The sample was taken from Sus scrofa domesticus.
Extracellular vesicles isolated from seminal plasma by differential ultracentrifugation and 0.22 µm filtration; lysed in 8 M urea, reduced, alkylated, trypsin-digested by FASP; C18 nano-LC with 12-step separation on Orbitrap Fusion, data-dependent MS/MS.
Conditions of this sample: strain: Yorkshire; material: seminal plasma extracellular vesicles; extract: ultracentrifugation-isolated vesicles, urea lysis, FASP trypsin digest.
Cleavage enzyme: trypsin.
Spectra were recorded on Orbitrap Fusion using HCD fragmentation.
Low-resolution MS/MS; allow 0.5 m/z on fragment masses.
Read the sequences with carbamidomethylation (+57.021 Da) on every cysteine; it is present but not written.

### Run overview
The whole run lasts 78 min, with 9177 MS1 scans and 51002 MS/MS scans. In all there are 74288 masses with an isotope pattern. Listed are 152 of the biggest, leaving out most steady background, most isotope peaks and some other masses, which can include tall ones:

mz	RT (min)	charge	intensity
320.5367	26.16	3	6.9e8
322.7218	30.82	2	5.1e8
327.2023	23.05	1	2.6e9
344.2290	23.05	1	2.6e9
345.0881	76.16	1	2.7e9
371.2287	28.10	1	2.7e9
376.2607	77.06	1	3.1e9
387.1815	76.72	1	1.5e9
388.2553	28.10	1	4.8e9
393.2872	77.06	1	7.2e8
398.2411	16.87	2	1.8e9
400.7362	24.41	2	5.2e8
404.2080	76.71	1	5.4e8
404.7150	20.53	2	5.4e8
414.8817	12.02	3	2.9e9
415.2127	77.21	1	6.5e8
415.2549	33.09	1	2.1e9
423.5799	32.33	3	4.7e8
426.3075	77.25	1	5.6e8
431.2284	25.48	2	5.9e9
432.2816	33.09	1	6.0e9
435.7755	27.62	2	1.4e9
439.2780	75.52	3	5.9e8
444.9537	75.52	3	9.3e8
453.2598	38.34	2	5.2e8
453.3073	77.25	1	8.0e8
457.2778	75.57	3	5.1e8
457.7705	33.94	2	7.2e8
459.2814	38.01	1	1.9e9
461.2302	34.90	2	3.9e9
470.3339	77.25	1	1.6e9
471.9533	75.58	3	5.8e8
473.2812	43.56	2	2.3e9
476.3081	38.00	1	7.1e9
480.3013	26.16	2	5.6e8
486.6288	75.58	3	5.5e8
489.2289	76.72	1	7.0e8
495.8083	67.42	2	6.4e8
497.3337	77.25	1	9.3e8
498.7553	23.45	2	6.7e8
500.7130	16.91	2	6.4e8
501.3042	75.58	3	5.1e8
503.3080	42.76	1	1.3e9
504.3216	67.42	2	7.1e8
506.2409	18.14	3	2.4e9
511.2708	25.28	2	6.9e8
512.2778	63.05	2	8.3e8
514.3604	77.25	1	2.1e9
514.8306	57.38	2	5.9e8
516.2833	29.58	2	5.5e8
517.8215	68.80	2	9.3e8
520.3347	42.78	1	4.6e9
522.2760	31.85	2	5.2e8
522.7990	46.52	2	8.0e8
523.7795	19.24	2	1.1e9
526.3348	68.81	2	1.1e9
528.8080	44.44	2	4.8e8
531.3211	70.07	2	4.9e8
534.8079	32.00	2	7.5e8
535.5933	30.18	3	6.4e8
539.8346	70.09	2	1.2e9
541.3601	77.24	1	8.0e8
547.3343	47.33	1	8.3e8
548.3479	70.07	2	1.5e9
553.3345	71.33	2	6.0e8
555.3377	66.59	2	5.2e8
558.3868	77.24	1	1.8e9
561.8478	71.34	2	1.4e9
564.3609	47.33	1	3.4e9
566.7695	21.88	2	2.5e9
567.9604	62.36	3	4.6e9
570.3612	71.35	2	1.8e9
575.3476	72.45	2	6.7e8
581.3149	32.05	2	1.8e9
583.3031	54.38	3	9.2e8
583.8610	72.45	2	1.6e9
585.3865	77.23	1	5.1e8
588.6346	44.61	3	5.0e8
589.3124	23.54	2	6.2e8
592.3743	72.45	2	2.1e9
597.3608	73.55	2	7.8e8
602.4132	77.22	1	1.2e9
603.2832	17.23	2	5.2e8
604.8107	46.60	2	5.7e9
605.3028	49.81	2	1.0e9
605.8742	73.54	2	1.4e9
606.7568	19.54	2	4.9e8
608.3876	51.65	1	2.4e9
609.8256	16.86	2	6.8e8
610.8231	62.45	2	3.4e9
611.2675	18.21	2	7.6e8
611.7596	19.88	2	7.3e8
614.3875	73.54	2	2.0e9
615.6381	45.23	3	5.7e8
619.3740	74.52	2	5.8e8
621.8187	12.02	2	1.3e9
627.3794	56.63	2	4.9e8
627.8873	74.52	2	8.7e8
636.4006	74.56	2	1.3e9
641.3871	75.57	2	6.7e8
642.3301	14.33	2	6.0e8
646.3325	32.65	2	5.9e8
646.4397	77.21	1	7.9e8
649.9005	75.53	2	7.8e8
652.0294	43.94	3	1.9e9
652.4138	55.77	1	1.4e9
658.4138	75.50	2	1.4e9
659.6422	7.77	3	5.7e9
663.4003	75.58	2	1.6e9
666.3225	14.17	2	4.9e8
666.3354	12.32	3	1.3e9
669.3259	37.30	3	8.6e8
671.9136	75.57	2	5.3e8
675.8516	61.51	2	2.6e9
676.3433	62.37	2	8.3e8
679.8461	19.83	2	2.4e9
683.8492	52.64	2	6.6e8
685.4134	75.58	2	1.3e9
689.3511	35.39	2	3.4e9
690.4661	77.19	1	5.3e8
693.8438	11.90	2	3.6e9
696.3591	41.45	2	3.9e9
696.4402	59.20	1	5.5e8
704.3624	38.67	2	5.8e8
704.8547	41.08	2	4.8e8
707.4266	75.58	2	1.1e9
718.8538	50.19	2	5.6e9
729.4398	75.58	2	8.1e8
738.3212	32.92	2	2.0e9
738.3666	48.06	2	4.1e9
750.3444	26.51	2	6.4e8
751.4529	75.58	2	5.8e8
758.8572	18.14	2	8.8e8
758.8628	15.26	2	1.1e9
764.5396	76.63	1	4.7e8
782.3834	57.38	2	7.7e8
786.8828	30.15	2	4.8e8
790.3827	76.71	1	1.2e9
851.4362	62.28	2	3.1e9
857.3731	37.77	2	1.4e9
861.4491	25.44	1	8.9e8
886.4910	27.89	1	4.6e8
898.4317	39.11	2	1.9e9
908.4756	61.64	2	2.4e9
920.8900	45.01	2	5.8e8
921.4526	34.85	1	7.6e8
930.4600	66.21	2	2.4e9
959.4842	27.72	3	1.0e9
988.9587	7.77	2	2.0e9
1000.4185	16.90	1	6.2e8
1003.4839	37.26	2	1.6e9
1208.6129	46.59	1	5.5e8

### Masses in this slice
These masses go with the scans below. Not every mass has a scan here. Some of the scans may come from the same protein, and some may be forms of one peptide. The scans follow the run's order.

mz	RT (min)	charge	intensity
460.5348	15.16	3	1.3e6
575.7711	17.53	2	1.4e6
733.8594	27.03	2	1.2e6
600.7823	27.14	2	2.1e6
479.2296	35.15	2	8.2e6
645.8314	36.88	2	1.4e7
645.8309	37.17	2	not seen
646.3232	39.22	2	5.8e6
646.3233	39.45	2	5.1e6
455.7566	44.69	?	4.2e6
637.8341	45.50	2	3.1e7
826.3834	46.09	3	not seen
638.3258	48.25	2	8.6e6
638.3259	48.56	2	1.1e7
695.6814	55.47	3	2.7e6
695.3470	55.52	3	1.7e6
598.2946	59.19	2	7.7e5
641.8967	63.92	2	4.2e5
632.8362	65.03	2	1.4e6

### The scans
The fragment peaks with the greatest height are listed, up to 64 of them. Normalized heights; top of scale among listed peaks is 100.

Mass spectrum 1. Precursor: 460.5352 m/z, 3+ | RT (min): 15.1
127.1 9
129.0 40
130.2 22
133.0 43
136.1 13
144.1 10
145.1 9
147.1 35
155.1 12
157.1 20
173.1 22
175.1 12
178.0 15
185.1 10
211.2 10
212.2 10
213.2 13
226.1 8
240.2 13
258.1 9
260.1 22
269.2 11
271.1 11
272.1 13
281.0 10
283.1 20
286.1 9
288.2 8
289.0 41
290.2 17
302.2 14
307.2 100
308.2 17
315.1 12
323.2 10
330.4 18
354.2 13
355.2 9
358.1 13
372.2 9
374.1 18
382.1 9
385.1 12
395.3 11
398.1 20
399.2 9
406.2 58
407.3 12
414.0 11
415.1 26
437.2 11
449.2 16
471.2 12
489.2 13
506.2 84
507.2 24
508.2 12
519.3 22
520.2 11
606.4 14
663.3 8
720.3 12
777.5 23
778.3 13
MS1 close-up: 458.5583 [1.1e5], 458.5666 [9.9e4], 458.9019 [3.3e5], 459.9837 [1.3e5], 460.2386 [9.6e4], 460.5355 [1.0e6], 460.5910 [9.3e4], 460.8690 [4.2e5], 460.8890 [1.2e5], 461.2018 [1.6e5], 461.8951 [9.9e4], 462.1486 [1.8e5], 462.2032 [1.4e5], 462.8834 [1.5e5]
Fragment annotation: nothing assigned
Interpretation: unassigned

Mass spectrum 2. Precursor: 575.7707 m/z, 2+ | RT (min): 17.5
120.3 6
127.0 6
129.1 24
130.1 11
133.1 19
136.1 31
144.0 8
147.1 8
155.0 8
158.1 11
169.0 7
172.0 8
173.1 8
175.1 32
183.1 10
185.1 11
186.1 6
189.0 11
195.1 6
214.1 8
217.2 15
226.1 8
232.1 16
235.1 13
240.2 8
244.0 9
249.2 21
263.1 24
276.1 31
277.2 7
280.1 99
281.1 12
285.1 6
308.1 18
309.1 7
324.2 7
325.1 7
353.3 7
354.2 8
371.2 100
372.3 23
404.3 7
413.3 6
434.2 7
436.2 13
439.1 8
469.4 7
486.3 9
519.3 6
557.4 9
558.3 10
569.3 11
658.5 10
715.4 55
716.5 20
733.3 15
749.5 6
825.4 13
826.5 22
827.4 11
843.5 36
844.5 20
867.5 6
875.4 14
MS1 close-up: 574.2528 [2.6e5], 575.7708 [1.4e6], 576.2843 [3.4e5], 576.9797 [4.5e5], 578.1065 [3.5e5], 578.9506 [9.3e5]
Fragment annotation: 133.1 -> a1, 158.1 -> y1-NH3, 175.1 -> y1, 280.1 -> a2, 308.1 -> b2, 353.3 -> y3-H2O, 354.2 -> y3-NH3, 371.2 -> y3, 372.3 -> y3 isotope, 436.2 -> b3, 486.3 -> y4, 557.4 -> y5, 658.5 -> y6, 715.4 -> y7, 716.5 -> y7 isotope, 825.4 -> y8-H2O, 843.5 -> y8, 844.5 -> y8 isotope
Interpretation: CFQGTADPVR - 0.99
Protein: 2'-5' oligoadenylate synthase (Oas1, Q5MX78)

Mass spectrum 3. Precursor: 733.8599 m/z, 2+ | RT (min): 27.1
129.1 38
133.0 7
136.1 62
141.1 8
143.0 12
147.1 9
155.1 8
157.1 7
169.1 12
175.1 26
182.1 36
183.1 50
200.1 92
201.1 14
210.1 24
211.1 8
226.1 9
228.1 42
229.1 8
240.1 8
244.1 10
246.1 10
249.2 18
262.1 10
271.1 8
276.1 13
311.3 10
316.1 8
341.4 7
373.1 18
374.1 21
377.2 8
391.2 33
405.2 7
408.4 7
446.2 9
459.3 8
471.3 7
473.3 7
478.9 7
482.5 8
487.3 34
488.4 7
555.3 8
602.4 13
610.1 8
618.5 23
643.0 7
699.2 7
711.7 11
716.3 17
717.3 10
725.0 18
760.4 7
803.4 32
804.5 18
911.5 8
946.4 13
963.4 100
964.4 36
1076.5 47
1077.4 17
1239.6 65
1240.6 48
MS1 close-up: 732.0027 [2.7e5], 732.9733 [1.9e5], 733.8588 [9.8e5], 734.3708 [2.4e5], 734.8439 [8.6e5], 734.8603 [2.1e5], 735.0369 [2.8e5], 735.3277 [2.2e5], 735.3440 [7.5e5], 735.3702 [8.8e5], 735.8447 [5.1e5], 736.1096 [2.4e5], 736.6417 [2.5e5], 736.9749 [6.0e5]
Fragment annotation: 136.1 -> immonium Y, 157.1 -> y1-H2O, 175.1 -> y1, 200.1 -> a2, 210.1 -> b2-H2O, 228.1 -> b2, 246.1 -> y2, 373.1 -> b3-H2O, 374.1 -> b3-NH3, 391.2 -> b3, 471.3 -> y4-NH3, 473.3 -> y8-H2O++, 487.3 -> b4-NH3, 602.4 -> y5, 716.3 -> y6, 717.3 -> y6 isotope, 725.0 -> p-H2O++, 803.4 -> y7, 804.5 -> y7 isotope, 946.4 -> y8-NH3, 963.4 -> y8, 964.4 -> y8 isotope, 1076.5 -> y9, 1077.4 -> y9 isotope, 1239.6 -> y10, 1240.6 -> y10 isotope
Interpretation: QVYICSNNIQ[+0.9840]AR - 0.50 or QVYICSNN[+0.9840]IQAR - 0.40
Protein: Metalloreductase STEAP2 isoform X1 (STEAP2, F1S336)

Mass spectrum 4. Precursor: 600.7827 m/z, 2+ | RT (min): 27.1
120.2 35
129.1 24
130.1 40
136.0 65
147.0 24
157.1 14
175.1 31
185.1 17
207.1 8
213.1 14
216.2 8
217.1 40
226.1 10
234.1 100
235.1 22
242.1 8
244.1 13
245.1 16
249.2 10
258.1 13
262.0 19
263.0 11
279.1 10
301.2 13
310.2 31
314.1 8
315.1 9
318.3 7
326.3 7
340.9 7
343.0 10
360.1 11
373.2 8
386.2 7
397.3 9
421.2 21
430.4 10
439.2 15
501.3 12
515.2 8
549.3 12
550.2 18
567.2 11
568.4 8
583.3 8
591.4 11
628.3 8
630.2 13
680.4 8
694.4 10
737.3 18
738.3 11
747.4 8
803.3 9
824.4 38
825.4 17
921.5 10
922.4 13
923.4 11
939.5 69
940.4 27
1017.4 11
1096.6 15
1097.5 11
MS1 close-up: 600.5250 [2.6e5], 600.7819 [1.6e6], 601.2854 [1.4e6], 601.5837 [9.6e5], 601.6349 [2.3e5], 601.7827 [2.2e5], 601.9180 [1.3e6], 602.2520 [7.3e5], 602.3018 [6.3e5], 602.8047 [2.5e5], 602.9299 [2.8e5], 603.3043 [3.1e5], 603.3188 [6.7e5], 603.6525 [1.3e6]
Fragment annotation: 120.2 -> immonium F, 129.1 -> y1-H2O, 130.1 -> y1-NH3, 136.0 -> immonium Y, 147.0 -> y1, 234.1 -> a2, 244.1 -> b2-H2O, 245.1 -> b2-NH3, 262.0 -> b2, 310.2 -> y2, 340.9 -> y5++, 360.1 -> b3-NH3, 421.2 -> y3-H2O, 439.2 -> y3, 549.3 -> y4-H2O, 550.2 -> y4-NH3, 567.2 -> y4, 680.4 -> y5, 737.3 -> y6, 738.3 -> y6 isotope, 824.4 -> y7, 825.4 -> y7 isotope, 921.5 -> y8-H2O, 922.4 -> y8-NH3, 939.5 -> y8, 940.4 -> y8 isotope
Interpretation: NFDSGLQEYK - 0.99
Protein: Occludin (ocln, C5JA71)

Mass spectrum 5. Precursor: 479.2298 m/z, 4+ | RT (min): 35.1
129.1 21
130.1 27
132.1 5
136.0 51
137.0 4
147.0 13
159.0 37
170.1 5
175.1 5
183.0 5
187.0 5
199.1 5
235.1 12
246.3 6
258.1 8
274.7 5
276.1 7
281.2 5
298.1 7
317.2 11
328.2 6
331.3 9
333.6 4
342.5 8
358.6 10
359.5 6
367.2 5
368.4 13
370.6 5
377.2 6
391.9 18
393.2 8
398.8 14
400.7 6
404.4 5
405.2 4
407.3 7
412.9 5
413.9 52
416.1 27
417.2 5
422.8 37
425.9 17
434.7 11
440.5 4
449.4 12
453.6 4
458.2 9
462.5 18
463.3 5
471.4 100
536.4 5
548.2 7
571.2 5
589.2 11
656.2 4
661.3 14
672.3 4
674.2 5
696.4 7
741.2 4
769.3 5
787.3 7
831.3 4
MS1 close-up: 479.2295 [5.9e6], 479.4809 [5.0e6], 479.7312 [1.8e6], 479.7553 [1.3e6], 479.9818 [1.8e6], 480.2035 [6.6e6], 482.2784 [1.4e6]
Fragment annotation: nothing assigned
Interpretation: unassigned

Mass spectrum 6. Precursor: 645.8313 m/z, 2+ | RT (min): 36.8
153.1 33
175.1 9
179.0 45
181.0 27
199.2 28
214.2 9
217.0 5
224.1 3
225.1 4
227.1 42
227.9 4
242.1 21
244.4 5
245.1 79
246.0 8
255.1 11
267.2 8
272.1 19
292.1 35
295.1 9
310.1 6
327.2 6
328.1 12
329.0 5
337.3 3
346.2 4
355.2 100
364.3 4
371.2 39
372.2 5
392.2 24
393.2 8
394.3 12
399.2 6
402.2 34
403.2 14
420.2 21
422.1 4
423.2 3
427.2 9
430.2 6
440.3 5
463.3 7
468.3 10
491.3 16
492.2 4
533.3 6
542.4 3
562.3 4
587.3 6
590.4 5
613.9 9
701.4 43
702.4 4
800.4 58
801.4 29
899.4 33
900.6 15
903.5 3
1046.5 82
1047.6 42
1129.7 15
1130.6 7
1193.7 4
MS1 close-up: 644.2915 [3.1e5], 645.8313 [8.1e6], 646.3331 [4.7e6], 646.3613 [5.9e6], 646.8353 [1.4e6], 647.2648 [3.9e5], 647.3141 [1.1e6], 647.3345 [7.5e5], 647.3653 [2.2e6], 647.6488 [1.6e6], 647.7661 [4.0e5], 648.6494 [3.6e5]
Fragment annotation: 175.1 -> y1, 217.0 -> a2, 227.1 -> b2-H2O, 245.1 -> b2, 255.1 -> y2-NH3, 272.1 -> y2, 364.3 -> a3, 371.2 -> y3, 372.2 -> y3 isotope, 392.2 -> b3, 393.2 -> b3 isotope, 463.3 -> a4, 468.3 -> y4-H2O, 491.3 -> b4, 492.2 -> b4 isotope, 562.3 -> a5, 587.3 -> y5, 590.4 -> b5, 701.4 -> y6, 702.4 -> y6 isotope, 800.4 -> y7, 801.4 -> y7 isotope, 899.4 -> y8, 900.6 -> y8 isotope, 903.5 -> b8-NH3, 1046.5 -> y9, 1047.6 -> y9 isotope, 1193.7 -> y10
Interpretation: PM[+15.9949]FVVNTN[+0.9840]VPR - 0.95
Protein: Macrophage migration inhibitory factor (MIF, P80928)

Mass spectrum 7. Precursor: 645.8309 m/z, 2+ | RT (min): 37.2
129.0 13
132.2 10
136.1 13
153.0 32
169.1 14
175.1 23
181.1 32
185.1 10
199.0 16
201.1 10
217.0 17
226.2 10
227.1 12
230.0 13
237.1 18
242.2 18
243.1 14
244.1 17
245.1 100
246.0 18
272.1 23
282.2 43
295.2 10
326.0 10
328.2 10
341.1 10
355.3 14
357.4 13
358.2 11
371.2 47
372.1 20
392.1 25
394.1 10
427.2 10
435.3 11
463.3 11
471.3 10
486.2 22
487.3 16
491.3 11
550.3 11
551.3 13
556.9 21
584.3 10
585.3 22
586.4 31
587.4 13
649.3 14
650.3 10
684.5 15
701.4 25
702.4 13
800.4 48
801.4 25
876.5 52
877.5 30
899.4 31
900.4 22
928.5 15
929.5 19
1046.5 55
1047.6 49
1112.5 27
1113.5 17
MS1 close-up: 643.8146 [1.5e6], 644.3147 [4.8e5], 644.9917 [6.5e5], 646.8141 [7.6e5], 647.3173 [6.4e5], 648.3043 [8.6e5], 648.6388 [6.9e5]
Same precursor as scan 6 and at about the same time. Shared peaks include scan 6's b4, y1, y2, y3, y6, y7, y8 and y9.
Fragment annotation: 175.1 -> y1, 217.0 -> a2, 227.1 -> b2-H2O, 245.1 -> b2, 272.1 -> y2, 371.2 -> y3, 392.1 -> b3, 486.2 -> y4, 491.3 -> b4, 701.4 -> y6, 702.4 -> y6 isotope, 800.4 -> y7, 801.4 -> y7 isotope, 899.4 -> y8, 900.4 -> y8 isotope, 1046.5 -> y9
Interpretation: PM[+15.9949]FVVNTN[+0.9840]VPR - 0.95
Protein: Macrophage migration inhibitory factor (MIF, P80928)

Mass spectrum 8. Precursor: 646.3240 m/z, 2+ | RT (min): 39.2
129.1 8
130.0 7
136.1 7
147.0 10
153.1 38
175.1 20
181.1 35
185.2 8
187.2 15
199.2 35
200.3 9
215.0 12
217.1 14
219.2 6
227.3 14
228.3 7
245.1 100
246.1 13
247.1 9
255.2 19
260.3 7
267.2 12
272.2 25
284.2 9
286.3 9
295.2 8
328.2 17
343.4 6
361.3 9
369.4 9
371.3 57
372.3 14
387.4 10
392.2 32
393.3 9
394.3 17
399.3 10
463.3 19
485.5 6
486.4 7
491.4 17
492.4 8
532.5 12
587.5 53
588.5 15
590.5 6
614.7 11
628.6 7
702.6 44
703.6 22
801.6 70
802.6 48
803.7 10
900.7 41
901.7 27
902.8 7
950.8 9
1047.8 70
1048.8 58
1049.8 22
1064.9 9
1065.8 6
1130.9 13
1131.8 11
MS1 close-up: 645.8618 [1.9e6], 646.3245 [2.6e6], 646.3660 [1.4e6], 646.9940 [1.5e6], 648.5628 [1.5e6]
Compared with scan 6, the neutral mass is about 0.99 Da heavier. Shared peaks include scan 6's b2, b3, b4, b5, y1, y2, y3 and y5.
Fragment annotation: 175.1 -> y1, 217.1 -> a2, 227.3 -> b2-H2O, 245.1 -> b2, 255.2 -> y2-NH3, 272.2 -> y2, 371.3 -> y3, 372.3 -> y3 isotope, 392.2 -> b3, 393.3 -> b3 isotope, 463.3 -> a4, 486.4 -> y4, 491.4 -> b4, 587.5 -> y5, 588.5 -> y5 isotope, 590.5 -> b5, 702.6 -> y6, 703.6 -> y6 isotope, 801.6 -> y7, 900.7 -> y8, 901.7 -> y8 isotope, 1047.8 -> y9, 1048.8 -> y9 isotope
Interpretation: PM[+15.9949]FVVN[+0.9840]TN[+0.9840]VPR - 0.98
Protein: Macrophage migration inhibitory factor (MIF, P80928)

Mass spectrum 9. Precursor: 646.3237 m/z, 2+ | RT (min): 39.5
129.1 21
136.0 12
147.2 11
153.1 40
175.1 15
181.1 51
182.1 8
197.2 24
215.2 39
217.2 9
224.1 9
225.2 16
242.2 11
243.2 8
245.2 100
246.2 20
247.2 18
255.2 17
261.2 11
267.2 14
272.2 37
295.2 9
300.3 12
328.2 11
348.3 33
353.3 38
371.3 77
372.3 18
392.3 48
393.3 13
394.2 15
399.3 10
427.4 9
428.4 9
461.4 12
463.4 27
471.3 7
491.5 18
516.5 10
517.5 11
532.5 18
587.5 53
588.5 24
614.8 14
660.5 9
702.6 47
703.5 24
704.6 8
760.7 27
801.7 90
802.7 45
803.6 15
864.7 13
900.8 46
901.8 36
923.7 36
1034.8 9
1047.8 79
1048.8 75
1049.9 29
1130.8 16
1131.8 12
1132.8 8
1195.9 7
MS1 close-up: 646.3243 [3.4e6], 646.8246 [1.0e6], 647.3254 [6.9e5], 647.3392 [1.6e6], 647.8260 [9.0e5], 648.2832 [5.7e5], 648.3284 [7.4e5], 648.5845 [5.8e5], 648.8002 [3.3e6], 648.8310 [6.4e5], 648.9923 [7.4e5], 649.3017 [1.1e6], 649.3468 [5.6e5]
Same precursor as scan 8 and at about the same time. Shared peaks include scan 8's y1, y2, y3, y5, y6, y7, y8 and y9.
Fragment annotation: 175.1 -> y1, 217.2 -> a2, 245.2 -> b2, 272.2 -> y2, 353.3 -> y3-H2O, 371.3 -> y3, 372.3 -> y3 isotope, 392.3 -> b3, 393.3 -> b3 isotope, 463.4 -> a4, 491.5 -> b4, 587.5 -> y5, 588.5 -> y5 isotope, 702.6 -> y6, 703.5 -> y6 isotope, 801.7 -> y7, 802.7 -> y7 isotope, 900.8 -> y8, 1047.8 -> y9
Interpretation: PM[+15.9949]FVVN[+0.9840]TN[+0.9840]VPR - 0.98
Protein: Macrophage migration inhibitory factor (MIF, P80928)

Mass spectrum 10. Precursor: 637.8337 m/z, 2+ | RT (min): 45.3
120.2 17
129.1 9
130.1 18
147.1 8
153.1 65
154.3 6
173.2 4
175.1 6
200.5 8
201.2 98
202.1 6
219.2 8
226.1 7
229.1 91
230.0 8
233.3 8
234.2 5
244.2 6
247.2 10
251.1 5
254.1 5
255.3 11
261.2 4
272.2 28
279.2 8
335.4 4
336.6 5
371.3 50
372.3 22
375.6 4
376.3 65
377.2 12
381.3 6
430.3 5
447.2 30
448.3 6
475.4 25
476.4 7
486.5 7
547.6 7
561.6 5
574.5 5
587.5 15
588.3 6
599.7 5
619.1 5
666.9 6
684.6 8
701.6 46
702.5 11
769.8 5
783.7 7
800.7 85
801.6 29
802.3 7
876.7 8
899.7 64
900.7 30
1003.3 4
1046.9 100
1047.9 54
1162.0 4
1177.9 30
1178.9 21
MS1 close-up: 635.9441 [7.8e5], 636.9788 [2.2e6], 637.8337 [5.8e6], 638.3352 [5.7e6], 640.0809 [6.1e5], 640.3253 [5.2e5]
Against scan 7, the neutral mass is about 15.99 Da lighter. Recurring here: that scan's y1, y2, y3, y4, y6, y7, y8 and y9. Shifted by that mass: that scan's b2 to 229.1, b3 to 376.3, b4 to 475.4.
Fragment annotation: 120.2 -> immonium F, 175.1 -> y1, 201.2 -> a2, 229.1 -> b2, 255.3 -> y2-NH3, 272.2 -> y2, 371.3 -> y3, 376.3 -> b3, 377.2 -> b3 isotope, 475.4 -> b4, 476.4 -> b4 isotope, 486.5 -> y4, 574.5 -> b5, 587.5 -> y5, 588.3 -> y5 isotope, 684.6 -> y6-NH3, 701.6 -> y6, 702.5 -> y6 isotope, 783.7 -> y7-NH3, 800.7 -> y7, 801.6 -> y7 isotope, 899.7 -> y8, 900.7 -> y8 isotope, 1046.9 -> y9, 1047.9 -> y9 isotope, 1177.9 -> y10, 1178.9 -> y10 isotope
Interpretation: PMFVVNTN[+0.9840]VPR - 0.95
Protein: Macrophage migration inhibitory factor (MIF, P80928)

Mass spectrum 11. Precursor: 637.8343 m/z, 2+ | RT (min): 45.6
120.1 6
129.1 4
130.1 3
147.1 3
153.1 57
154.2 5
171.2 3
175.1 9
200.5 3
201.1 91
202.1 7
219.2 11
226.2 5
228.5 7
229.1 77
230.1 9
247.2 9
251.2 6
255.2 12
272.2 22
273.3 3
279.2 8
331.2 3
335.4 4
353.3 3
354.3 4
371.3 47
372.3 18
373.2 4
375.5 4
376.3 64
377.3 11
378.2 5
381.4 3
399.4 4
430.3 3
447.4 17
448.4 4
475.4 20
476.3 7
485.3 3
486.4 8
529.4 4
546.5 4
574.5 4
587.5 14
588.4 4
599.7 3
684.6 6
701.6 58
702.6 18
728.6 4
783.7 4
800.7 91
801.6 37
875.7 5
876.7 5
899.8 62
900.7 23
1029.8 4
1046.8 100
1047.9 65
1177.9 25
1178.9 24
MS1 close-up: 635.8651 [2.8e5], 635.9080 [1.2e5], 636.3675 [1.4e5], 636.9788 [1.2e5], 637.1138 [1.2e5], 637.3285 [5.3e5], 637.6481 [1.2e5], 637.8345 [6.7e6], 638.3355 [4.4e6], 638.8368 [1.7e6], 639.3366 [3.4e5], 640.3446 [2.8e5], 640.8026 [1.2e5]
The same precursor as scan 10 and at about the same time. Shared peaks include that scan's y3, y4, y5, y6, y7, y8, y9 and y10.
Fragment annotation: 120.1 -> immonium F, 175.1 -> y1, 201.1 -> a2, 229.1 -> b2, 255.2 -> y2-NH3, 272.2 -> y2, 354.3 -> y3-NH3, 371.3 -> y3, 376.3 -> b3, 377.3 -> b3 isotope, 447.4 -> a4, 475.4 -> b4, 476.3 -> b4 isotope, 486.4 -> y4, 546.5 -> a5, 574.5 -> b5, 587.5 -> y5, 588.4 -> y5 isotope, 684.6 -> y6-NH3, 701.6 -> y6, 702.6 -> y6 isotope, 800.7 -> y7, 801.6 -> y7 isotope, 899.8 -> y8, 900.7 -> y8 isotope, 1029.8 -> y9-NH3, 1046.8 -> y9, 1047.9 -> y9 isotope, 1177.9 -> y10
Interpretation: PMFVVNTN[+0.9840]VPR - 0.98
Protein: Macrophage migration inhibitory factor (MIF, P80928)

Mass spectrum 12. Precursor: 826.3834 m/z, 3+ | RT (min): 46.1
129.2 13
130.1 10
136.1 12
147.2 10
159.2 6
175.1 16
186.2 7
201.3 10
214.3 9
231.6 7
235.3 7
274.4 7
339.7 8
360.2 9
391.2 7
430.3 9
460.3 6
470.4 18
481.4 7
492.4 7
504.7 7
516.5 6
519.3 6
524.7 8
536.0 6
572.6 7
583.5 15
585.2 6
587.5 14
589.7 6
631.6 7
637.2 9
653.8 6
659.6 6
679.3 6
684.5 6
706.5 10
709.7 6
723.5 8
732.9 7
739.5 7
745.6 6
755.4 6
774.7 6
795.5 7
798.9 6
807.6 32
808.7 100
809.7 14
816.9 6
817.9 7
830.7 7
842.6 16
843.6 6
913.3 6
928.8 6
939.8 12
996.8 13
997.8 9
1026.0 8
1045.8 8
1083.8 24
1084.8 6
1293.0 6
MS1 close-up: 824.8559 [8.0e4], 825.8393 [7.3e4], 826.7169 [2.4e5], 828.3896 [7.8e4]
Fragment annotation: 175.1 -> y1, 214.3 -> b2, 430.3 -> b4-H2O, 470.4 -> y9++, 519.3 -> b5, 587.5 -> y5, 706.5 -> b7-NH3, 723.5 -> b7, 745.6 -> y7, 808.7 -> a8, 842.6 -> y8, 843.6 -> y8 isotope, 939.8 -> y9, 996.8 -> y10, 997.8 -> y10 isotope, 1083.8 -> y11, 1084.8 -> y11 isotope
Interpretation: NVM[+15.9949]SAFGLTDDQVSGPPSAPAEDR - 0.90
Protein: Trafficking from ER to golgi regulator (TFG, I3LNI2)

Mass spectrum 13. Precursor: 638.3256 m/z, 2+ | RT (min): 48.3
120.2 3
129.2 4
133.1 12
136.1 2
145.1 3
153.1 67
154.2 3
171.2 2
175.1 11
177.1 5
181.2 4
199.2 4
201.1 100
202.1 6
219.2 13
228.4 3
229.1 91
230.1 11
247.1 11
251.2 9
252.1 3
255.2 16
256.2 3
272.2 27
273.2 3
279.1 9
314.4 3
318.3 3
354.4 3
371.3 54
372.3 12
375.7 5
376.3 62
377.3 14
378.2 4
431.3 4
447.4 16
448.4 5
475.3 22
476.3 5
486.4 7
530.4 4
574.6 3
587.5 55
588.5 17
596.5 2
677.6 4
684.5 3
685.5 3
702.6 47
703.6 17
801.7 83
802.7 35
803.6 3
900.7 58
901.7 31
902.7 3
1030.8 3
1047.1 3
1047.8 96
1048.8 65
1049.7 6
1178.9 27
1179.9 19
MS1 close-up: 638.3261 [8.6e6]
Relative to scan 11, this peptide measures about 0.98 Da heavier. Shared peaks include scan 11's b3, b4, b5, y1, y2, y3, y4 and y5.
Fragment annotation: 120.2 -> immonium F, 175.1 -> y1, 201.1 -> a2, 229.1 -> b2, 255.2 -> y2-NH3, 272.2 -> y2, 354.4 -> y3-NH3, 371.3 -> y3, 372.3 -> y3 isotope, 376.3 -> b3, 377.3 -> b3 isotope, 447.4 -> a4, 475.3 -> b4, 476.3 -> b4 isotope, 486.4 -> y4, 574.6 -> b5, 587.5 -> y5, 588.5 -> y5 isotope, 684.5 -> y6-H2O, 702.6 -> y6, 703.6 -> y6 isotope, 801.7 -> y7, 802.7 -> y7 isotope, 900.7 -> y8, 901.7 -> y8 isotope, 1047.8 -> y9, 1048.8 -> y9 isotope, 1178.9 -> y10, 1179.9 -> y10 isotope
Interpretation: PMFVVN[+0.9840]TN[+0.9840]VPR - 0.98
Protein: Macrophage migration inhibitory factor (MIF, P80928)

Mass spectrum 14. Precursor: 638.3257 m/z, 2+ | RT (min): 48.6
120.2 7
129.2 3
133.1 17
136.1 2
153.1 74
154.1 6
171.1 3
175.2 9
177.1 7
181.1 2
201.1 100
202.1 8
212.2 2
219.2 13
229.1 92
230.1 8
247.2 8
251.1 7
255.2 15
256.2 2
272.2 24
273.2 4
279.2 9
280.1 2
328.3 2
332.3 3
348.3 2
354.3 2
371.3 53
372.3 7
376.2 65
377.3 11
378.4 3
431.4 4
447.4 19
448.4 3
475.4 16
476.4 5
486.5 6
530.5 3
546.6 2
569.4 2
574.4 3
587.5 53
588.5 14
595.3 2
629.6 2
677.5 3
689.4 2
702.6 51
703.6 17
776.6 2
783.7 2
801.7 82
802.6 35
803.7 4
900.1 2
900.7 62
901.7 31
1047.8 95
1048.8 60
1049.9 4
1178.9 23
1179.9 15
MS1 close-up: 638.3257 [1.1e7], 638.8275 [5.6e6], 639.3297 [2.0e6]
The same precursor as scan 13 and at about the same time. The peaks in common include scan 13's y3, y4, y5, y6, y7, y8, y9 and y10.
Fragment annotation: 120.2 -> immonium F, 175.2 -> y1, 201.1 -> a2, 229.1 -> b2, 255.2 -> y2-NH3, 272.2 -> y2, 348.3 -> a3, 354.3 -> y3-NH3, 371.3 -> y3, 372.3 -> y3 isotope, 376.2 -> b3, 377.3 -> b3 isotope, 447.4 -> a4, 475.4 -> b4, 476.4 -> b4 isotope, 486.5 -> y4, 546.6 -> a5, 569.4 -> y5-H2O, 574.4 -> b5, 587.5 -> y5, 588.5 -> y5 isotope, 689.4 -> b6, 702.6 -> y6, 703.6 -> y6 isotope, 783.7 -> y7-H2O, 801.7 -> y7, 802.6 -> y7 isotope, 900.7 -> y8, 901.7 -> y8 isotope, 1047.8 -> y9, 1048.8 -> y9 isotope, 1178.9 -> y10, 1179.9 -> y10 isotope
Interpretation: PMFVVN[+0.9840]TN[+0.9840]VPR - 0.99
Protein: Macrophage migration inhibitory factor (MIF, P80928)

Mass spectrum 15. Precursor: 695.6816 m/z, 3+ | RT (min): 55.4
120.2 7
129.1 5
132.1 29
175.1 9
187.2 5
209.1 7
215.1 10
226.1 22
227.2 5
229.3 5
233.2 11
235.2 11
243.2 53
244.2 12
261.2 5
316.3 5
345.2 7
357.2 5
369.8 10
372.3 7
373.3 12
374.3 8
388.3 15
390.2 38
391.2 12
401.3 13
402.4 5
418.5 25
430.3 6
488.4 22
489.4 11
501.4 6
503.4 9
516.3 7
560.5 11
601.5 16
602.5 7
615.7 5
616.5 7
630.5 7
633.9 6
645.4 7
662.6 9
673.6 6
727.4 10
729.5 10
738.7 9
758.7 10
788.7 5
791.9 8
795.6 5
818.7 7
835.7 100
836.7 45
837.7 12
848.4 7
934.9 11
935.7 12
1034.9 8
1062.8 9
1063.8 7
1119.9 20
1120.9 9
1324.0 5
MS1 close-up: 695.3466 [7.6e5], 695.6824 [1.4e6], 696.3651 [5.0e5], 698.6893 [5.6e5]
Fragment annotation: 120.2 -> immonium F, 175.1 -> y1, 215.1 -> a2, 226.1 -> b2-NH3, 243.2 -> b2, 369.8 -> y6++, 372.3 -> b3-H2O, 373.3 -> b3-NH3, 390.2 -> b3, 391.2 -> b3 isotope, 401.3 -> y3, 418.5 -> y7++, 488.4 -> y4, 503.4 -> b4 or y9++, 560.5 -> y11++, 601.5 -> y5, 602.5 -> y5 isotope, 616.5 -> b12-H2O++, 633.9 -> y12++, 662.6 -> y13++, 738.7 -> y6, 835.7 -> y7, 836.7 -> y7 isotope, 1062.8 -> y10, 1063.8 -> y10 isotope, 1119.9 -> y11, 1120.9 -> y11 isotope, 1324.0 -> y13
Interpretation: NQFLEEGFGGAVPHLSPER picked at isotope +1 - 0.99
Protein: Metalloreductase STEAP2 isoform X1 (STEAP2, F1S336)

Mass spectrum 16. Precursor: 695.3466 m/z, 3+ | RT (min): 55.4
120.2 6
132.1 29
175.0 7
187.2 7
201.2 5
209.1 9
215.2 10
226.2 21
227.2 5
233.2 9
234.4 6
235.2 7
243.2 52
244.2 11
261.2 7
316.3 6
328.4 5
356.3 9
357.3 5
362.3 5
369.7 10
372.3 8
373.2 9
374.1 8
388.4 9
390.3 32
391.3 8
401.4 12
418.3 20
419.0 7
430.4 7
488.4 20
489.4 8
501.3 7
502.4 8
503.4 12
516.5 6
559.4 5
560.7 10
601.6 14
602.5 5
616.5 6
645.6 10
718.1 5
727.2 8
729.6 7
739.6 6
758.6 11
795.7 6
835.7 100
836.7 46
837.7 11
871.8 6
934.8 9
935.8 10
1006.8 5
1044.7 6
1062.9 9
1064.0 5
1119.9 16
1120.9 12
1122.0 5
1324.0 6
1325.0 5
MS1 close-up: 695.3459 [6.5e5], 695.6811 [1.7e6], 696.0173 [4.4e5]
Fragment annotation: 120.2 -> immonium F, 201.2 -> y3++, 215.2 -> a2, 226.2 -> b2-NH3, 243.2 -> b2, 362.3 -> a3, 372.3 -> b3-H2O, 373.2 -> b3-NH3, 390.3 -> b3, 391.3 -> b3 isotope, 401.4 -> y3, 418.3 -> y7++, 488.4 -> y4, 489.4 -> y4 isotope, 503.4 -> b4 or y9++, 560.7 -> y11++, 601.6 -> y5, 602.5 -> y5 isotope, 616.5 -> b12-H2O++, 718.1 -> y14-H2O++, 727.2 -> y14++, 835.7 -> y7, 836.7 -> y7 isotope, 934.8 -> y8, 1044.7 -> y10-H2O, 1062.9 -> y10, 1064.0 -> y10 isotope, 1119.9 -> y11, 1120.9 -> y11 isotope, 1324.0 -> y13, 1325.0 -> y13 isotope
Interpretation: NQFLEEGFGGAVPHLSPER - 0.99
Protein: Metalloreductase STEAP2 isoform X1 (STEAP2, F1S336)

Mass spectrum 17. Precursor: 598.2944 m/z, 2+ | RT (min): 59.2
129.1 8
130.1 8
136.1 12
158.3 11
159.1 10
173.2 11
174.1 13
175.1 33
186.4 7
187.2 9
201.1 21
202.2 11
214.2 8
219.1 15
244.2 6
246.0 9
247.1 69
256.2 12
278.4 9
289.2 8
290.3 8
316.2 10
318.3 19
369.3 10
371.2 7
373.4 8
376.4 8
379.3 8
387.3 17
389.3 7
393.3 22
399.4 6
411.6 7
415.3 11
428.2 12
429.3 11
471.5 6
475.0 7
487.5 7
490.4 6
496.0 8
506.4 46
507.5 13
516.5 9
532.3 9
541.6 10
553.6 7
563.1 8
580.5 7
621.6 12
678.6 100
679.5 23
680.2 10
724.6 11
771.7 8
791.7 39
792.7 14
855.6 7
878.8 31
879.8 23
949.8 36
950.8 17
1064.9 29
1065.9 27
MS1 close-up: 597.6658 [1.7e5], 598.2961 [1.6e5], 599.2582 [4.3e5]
Fragment annotation: 158.3 -> y1-NH3, 175.1 -> y1, 247.1 -> b2, 318.3 -> b3, 376.4 -> y3-NH3, 387.3 -> b4-H2O, 393.3 -> y3, 490.4 -> a5, 506.4 -> y4, 507.5 -> y4 isotope, 621.6 -> y5, 678.6 -> y6, 679.5 -> y6 isotope, 791.7 -> y7, 792.7 -> y7 isotope, 878.8 -> y8, 949.8 -> y9, 950.8 -> y9 isotope, 1064.9 -> y10
Interpretation: MDASLGN[+0.9840]LFAR - 0.95
Protein: FAM3 metabolism regulating signaling molecule C (FAM3C, A0A8D1VZS5)

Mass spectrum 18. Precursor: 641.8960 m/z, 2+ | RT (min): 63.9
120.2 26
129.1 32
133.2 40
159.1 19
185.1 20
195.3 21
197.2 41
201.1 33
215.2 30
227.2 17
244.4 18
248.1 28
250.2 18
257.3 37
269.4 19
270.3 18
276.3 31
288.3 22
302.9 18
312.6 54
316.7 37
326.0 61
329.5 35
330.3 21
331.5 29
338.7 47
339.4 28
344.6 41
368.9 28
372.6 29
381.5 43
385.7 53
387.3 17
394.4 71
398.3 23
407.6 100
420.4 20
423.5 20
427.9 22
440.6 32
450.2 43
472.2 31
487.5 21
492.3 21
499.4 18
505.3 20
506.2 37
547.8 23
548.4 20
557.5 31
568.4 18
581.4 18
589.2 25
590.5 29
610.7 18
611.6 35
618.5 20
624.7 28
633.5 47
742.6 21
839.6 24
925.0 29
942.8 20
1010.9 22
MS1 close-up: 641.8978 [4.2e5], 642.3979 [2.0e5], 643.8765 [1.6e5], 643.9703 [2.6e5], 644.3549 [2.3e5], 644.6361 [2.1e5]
Fragment annotation: nothing assigned
Interpretation: unassigned

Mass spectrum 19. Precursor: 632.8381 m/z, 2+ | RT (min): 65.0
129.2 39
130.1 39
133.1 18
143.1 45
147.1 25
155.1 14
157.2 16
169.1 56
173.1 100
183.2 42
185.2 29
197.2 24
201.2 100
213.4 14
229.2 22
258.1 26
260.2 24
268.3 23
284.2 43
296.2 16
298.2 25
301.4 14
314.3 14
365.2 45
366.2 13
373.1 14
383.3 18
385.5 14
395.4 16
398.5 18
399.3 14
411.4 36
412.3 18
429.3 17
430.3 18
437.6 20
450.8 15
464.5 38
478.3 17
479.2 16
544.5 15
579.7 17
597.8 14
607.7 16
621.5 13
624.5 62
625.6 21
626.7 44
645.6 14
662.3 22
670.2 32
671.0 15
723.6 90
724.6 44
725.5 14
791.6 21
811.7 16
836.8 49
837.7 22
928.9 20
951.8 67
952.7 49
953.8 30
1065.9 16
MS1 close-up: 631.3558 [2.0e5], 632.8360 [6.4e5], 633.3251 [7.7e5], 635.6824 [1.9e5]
Fragment annotation: 129.2 -> y1-H2O, 147.1 -> y1, 173.1 -> a2, 183.2 -> b2-H2O, 201.2 -> b2, 260.2 -> y2, 296.2 -> b3-H2O, 314.3 -> b3, 411.4 -> b4-H2O, 429.3 -> b4, 464.5 -> y4, 624.5 -> y5, 625.6 -> y5 isotope, 723.6 -> y6, 724.6 -> y6 isotope, 836.8 -> y7, 837.7 -> y7 isotope, 951.8 -> y8, 952.7 -> y8 isotope
Interpretation: EAIDIVCGFLK - 0.98
Protein: 2'-5' oligoadenylate synthase (Oas1, Q5MX78)

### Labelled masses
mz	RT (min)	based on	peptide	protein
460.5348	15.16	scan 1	unknown	-
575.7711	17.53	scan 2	CFQGTADPVR	Oas1
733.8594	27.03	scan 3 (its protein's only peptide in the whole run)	QVYICSNNIQ[+0.9840]AR (site uncertain)	STEAP2 (rests on one peptide)
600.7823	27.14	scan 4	NFDSGLQEYK	ocln
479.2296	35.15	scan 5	unknown	-
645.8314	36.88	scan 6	PM[+15.9949]FVVNTN[+0.9840]VPR	MIF
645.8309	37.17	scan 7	PM[+15.9949]FVVNTN[+0.9840]VPR	MIF
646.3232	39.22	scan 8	PM[+15.9949]FVVN[+0.9840]TN[+0.9840]VPR	MIF
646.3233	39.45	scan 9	PM[+15.9949]FVVN[+0.9840]TN[+0.9840]VPR	MIF
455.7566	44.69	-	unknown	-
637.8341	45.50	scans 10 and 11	PMFVVNTN[+0.9840]VPR	MIF
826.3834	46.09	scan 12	NVM[+15.9949]SAFGLTDDQVSGPPSAPAEDR	TFG
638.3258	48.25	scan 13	PMFVVN[+0.9840]TN[+0.9840]VPR	MIF
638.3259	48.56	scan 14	PMFVVN[+0.9840]TN[+0.9840]VPR	MIF
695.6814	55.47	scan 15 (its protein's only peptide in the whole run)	NQFLEEGFGGAVPHLSPER picked at isotope +1	STEAP2 (rests on one peptide)
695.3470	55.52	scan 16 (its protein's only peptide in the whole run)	NQFLEEGFGGAVPHLSPER	STEAP2 (rests on one peptide)
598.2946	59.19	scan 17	MDASLGN[+0.9840]LFAR	FAM3C
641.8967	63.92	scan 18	unknown	-
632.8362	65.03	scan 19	EAIDIVCGFLK	Oas1

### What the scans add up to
- Scans 2 and 19: 2 peptides of 2'-5' oligoadenylate synthase (Oas1, Q5MX78). These scans cover residues 28-38 and 41-50 of its 355 residues.
- Scans 3, 15 and 16: 2 peptides of Metalloreductase STEAP2 isoform X1 (STEAP2, F1S336). These scans cover residues 164-175 and 468-486 of its 490 residues.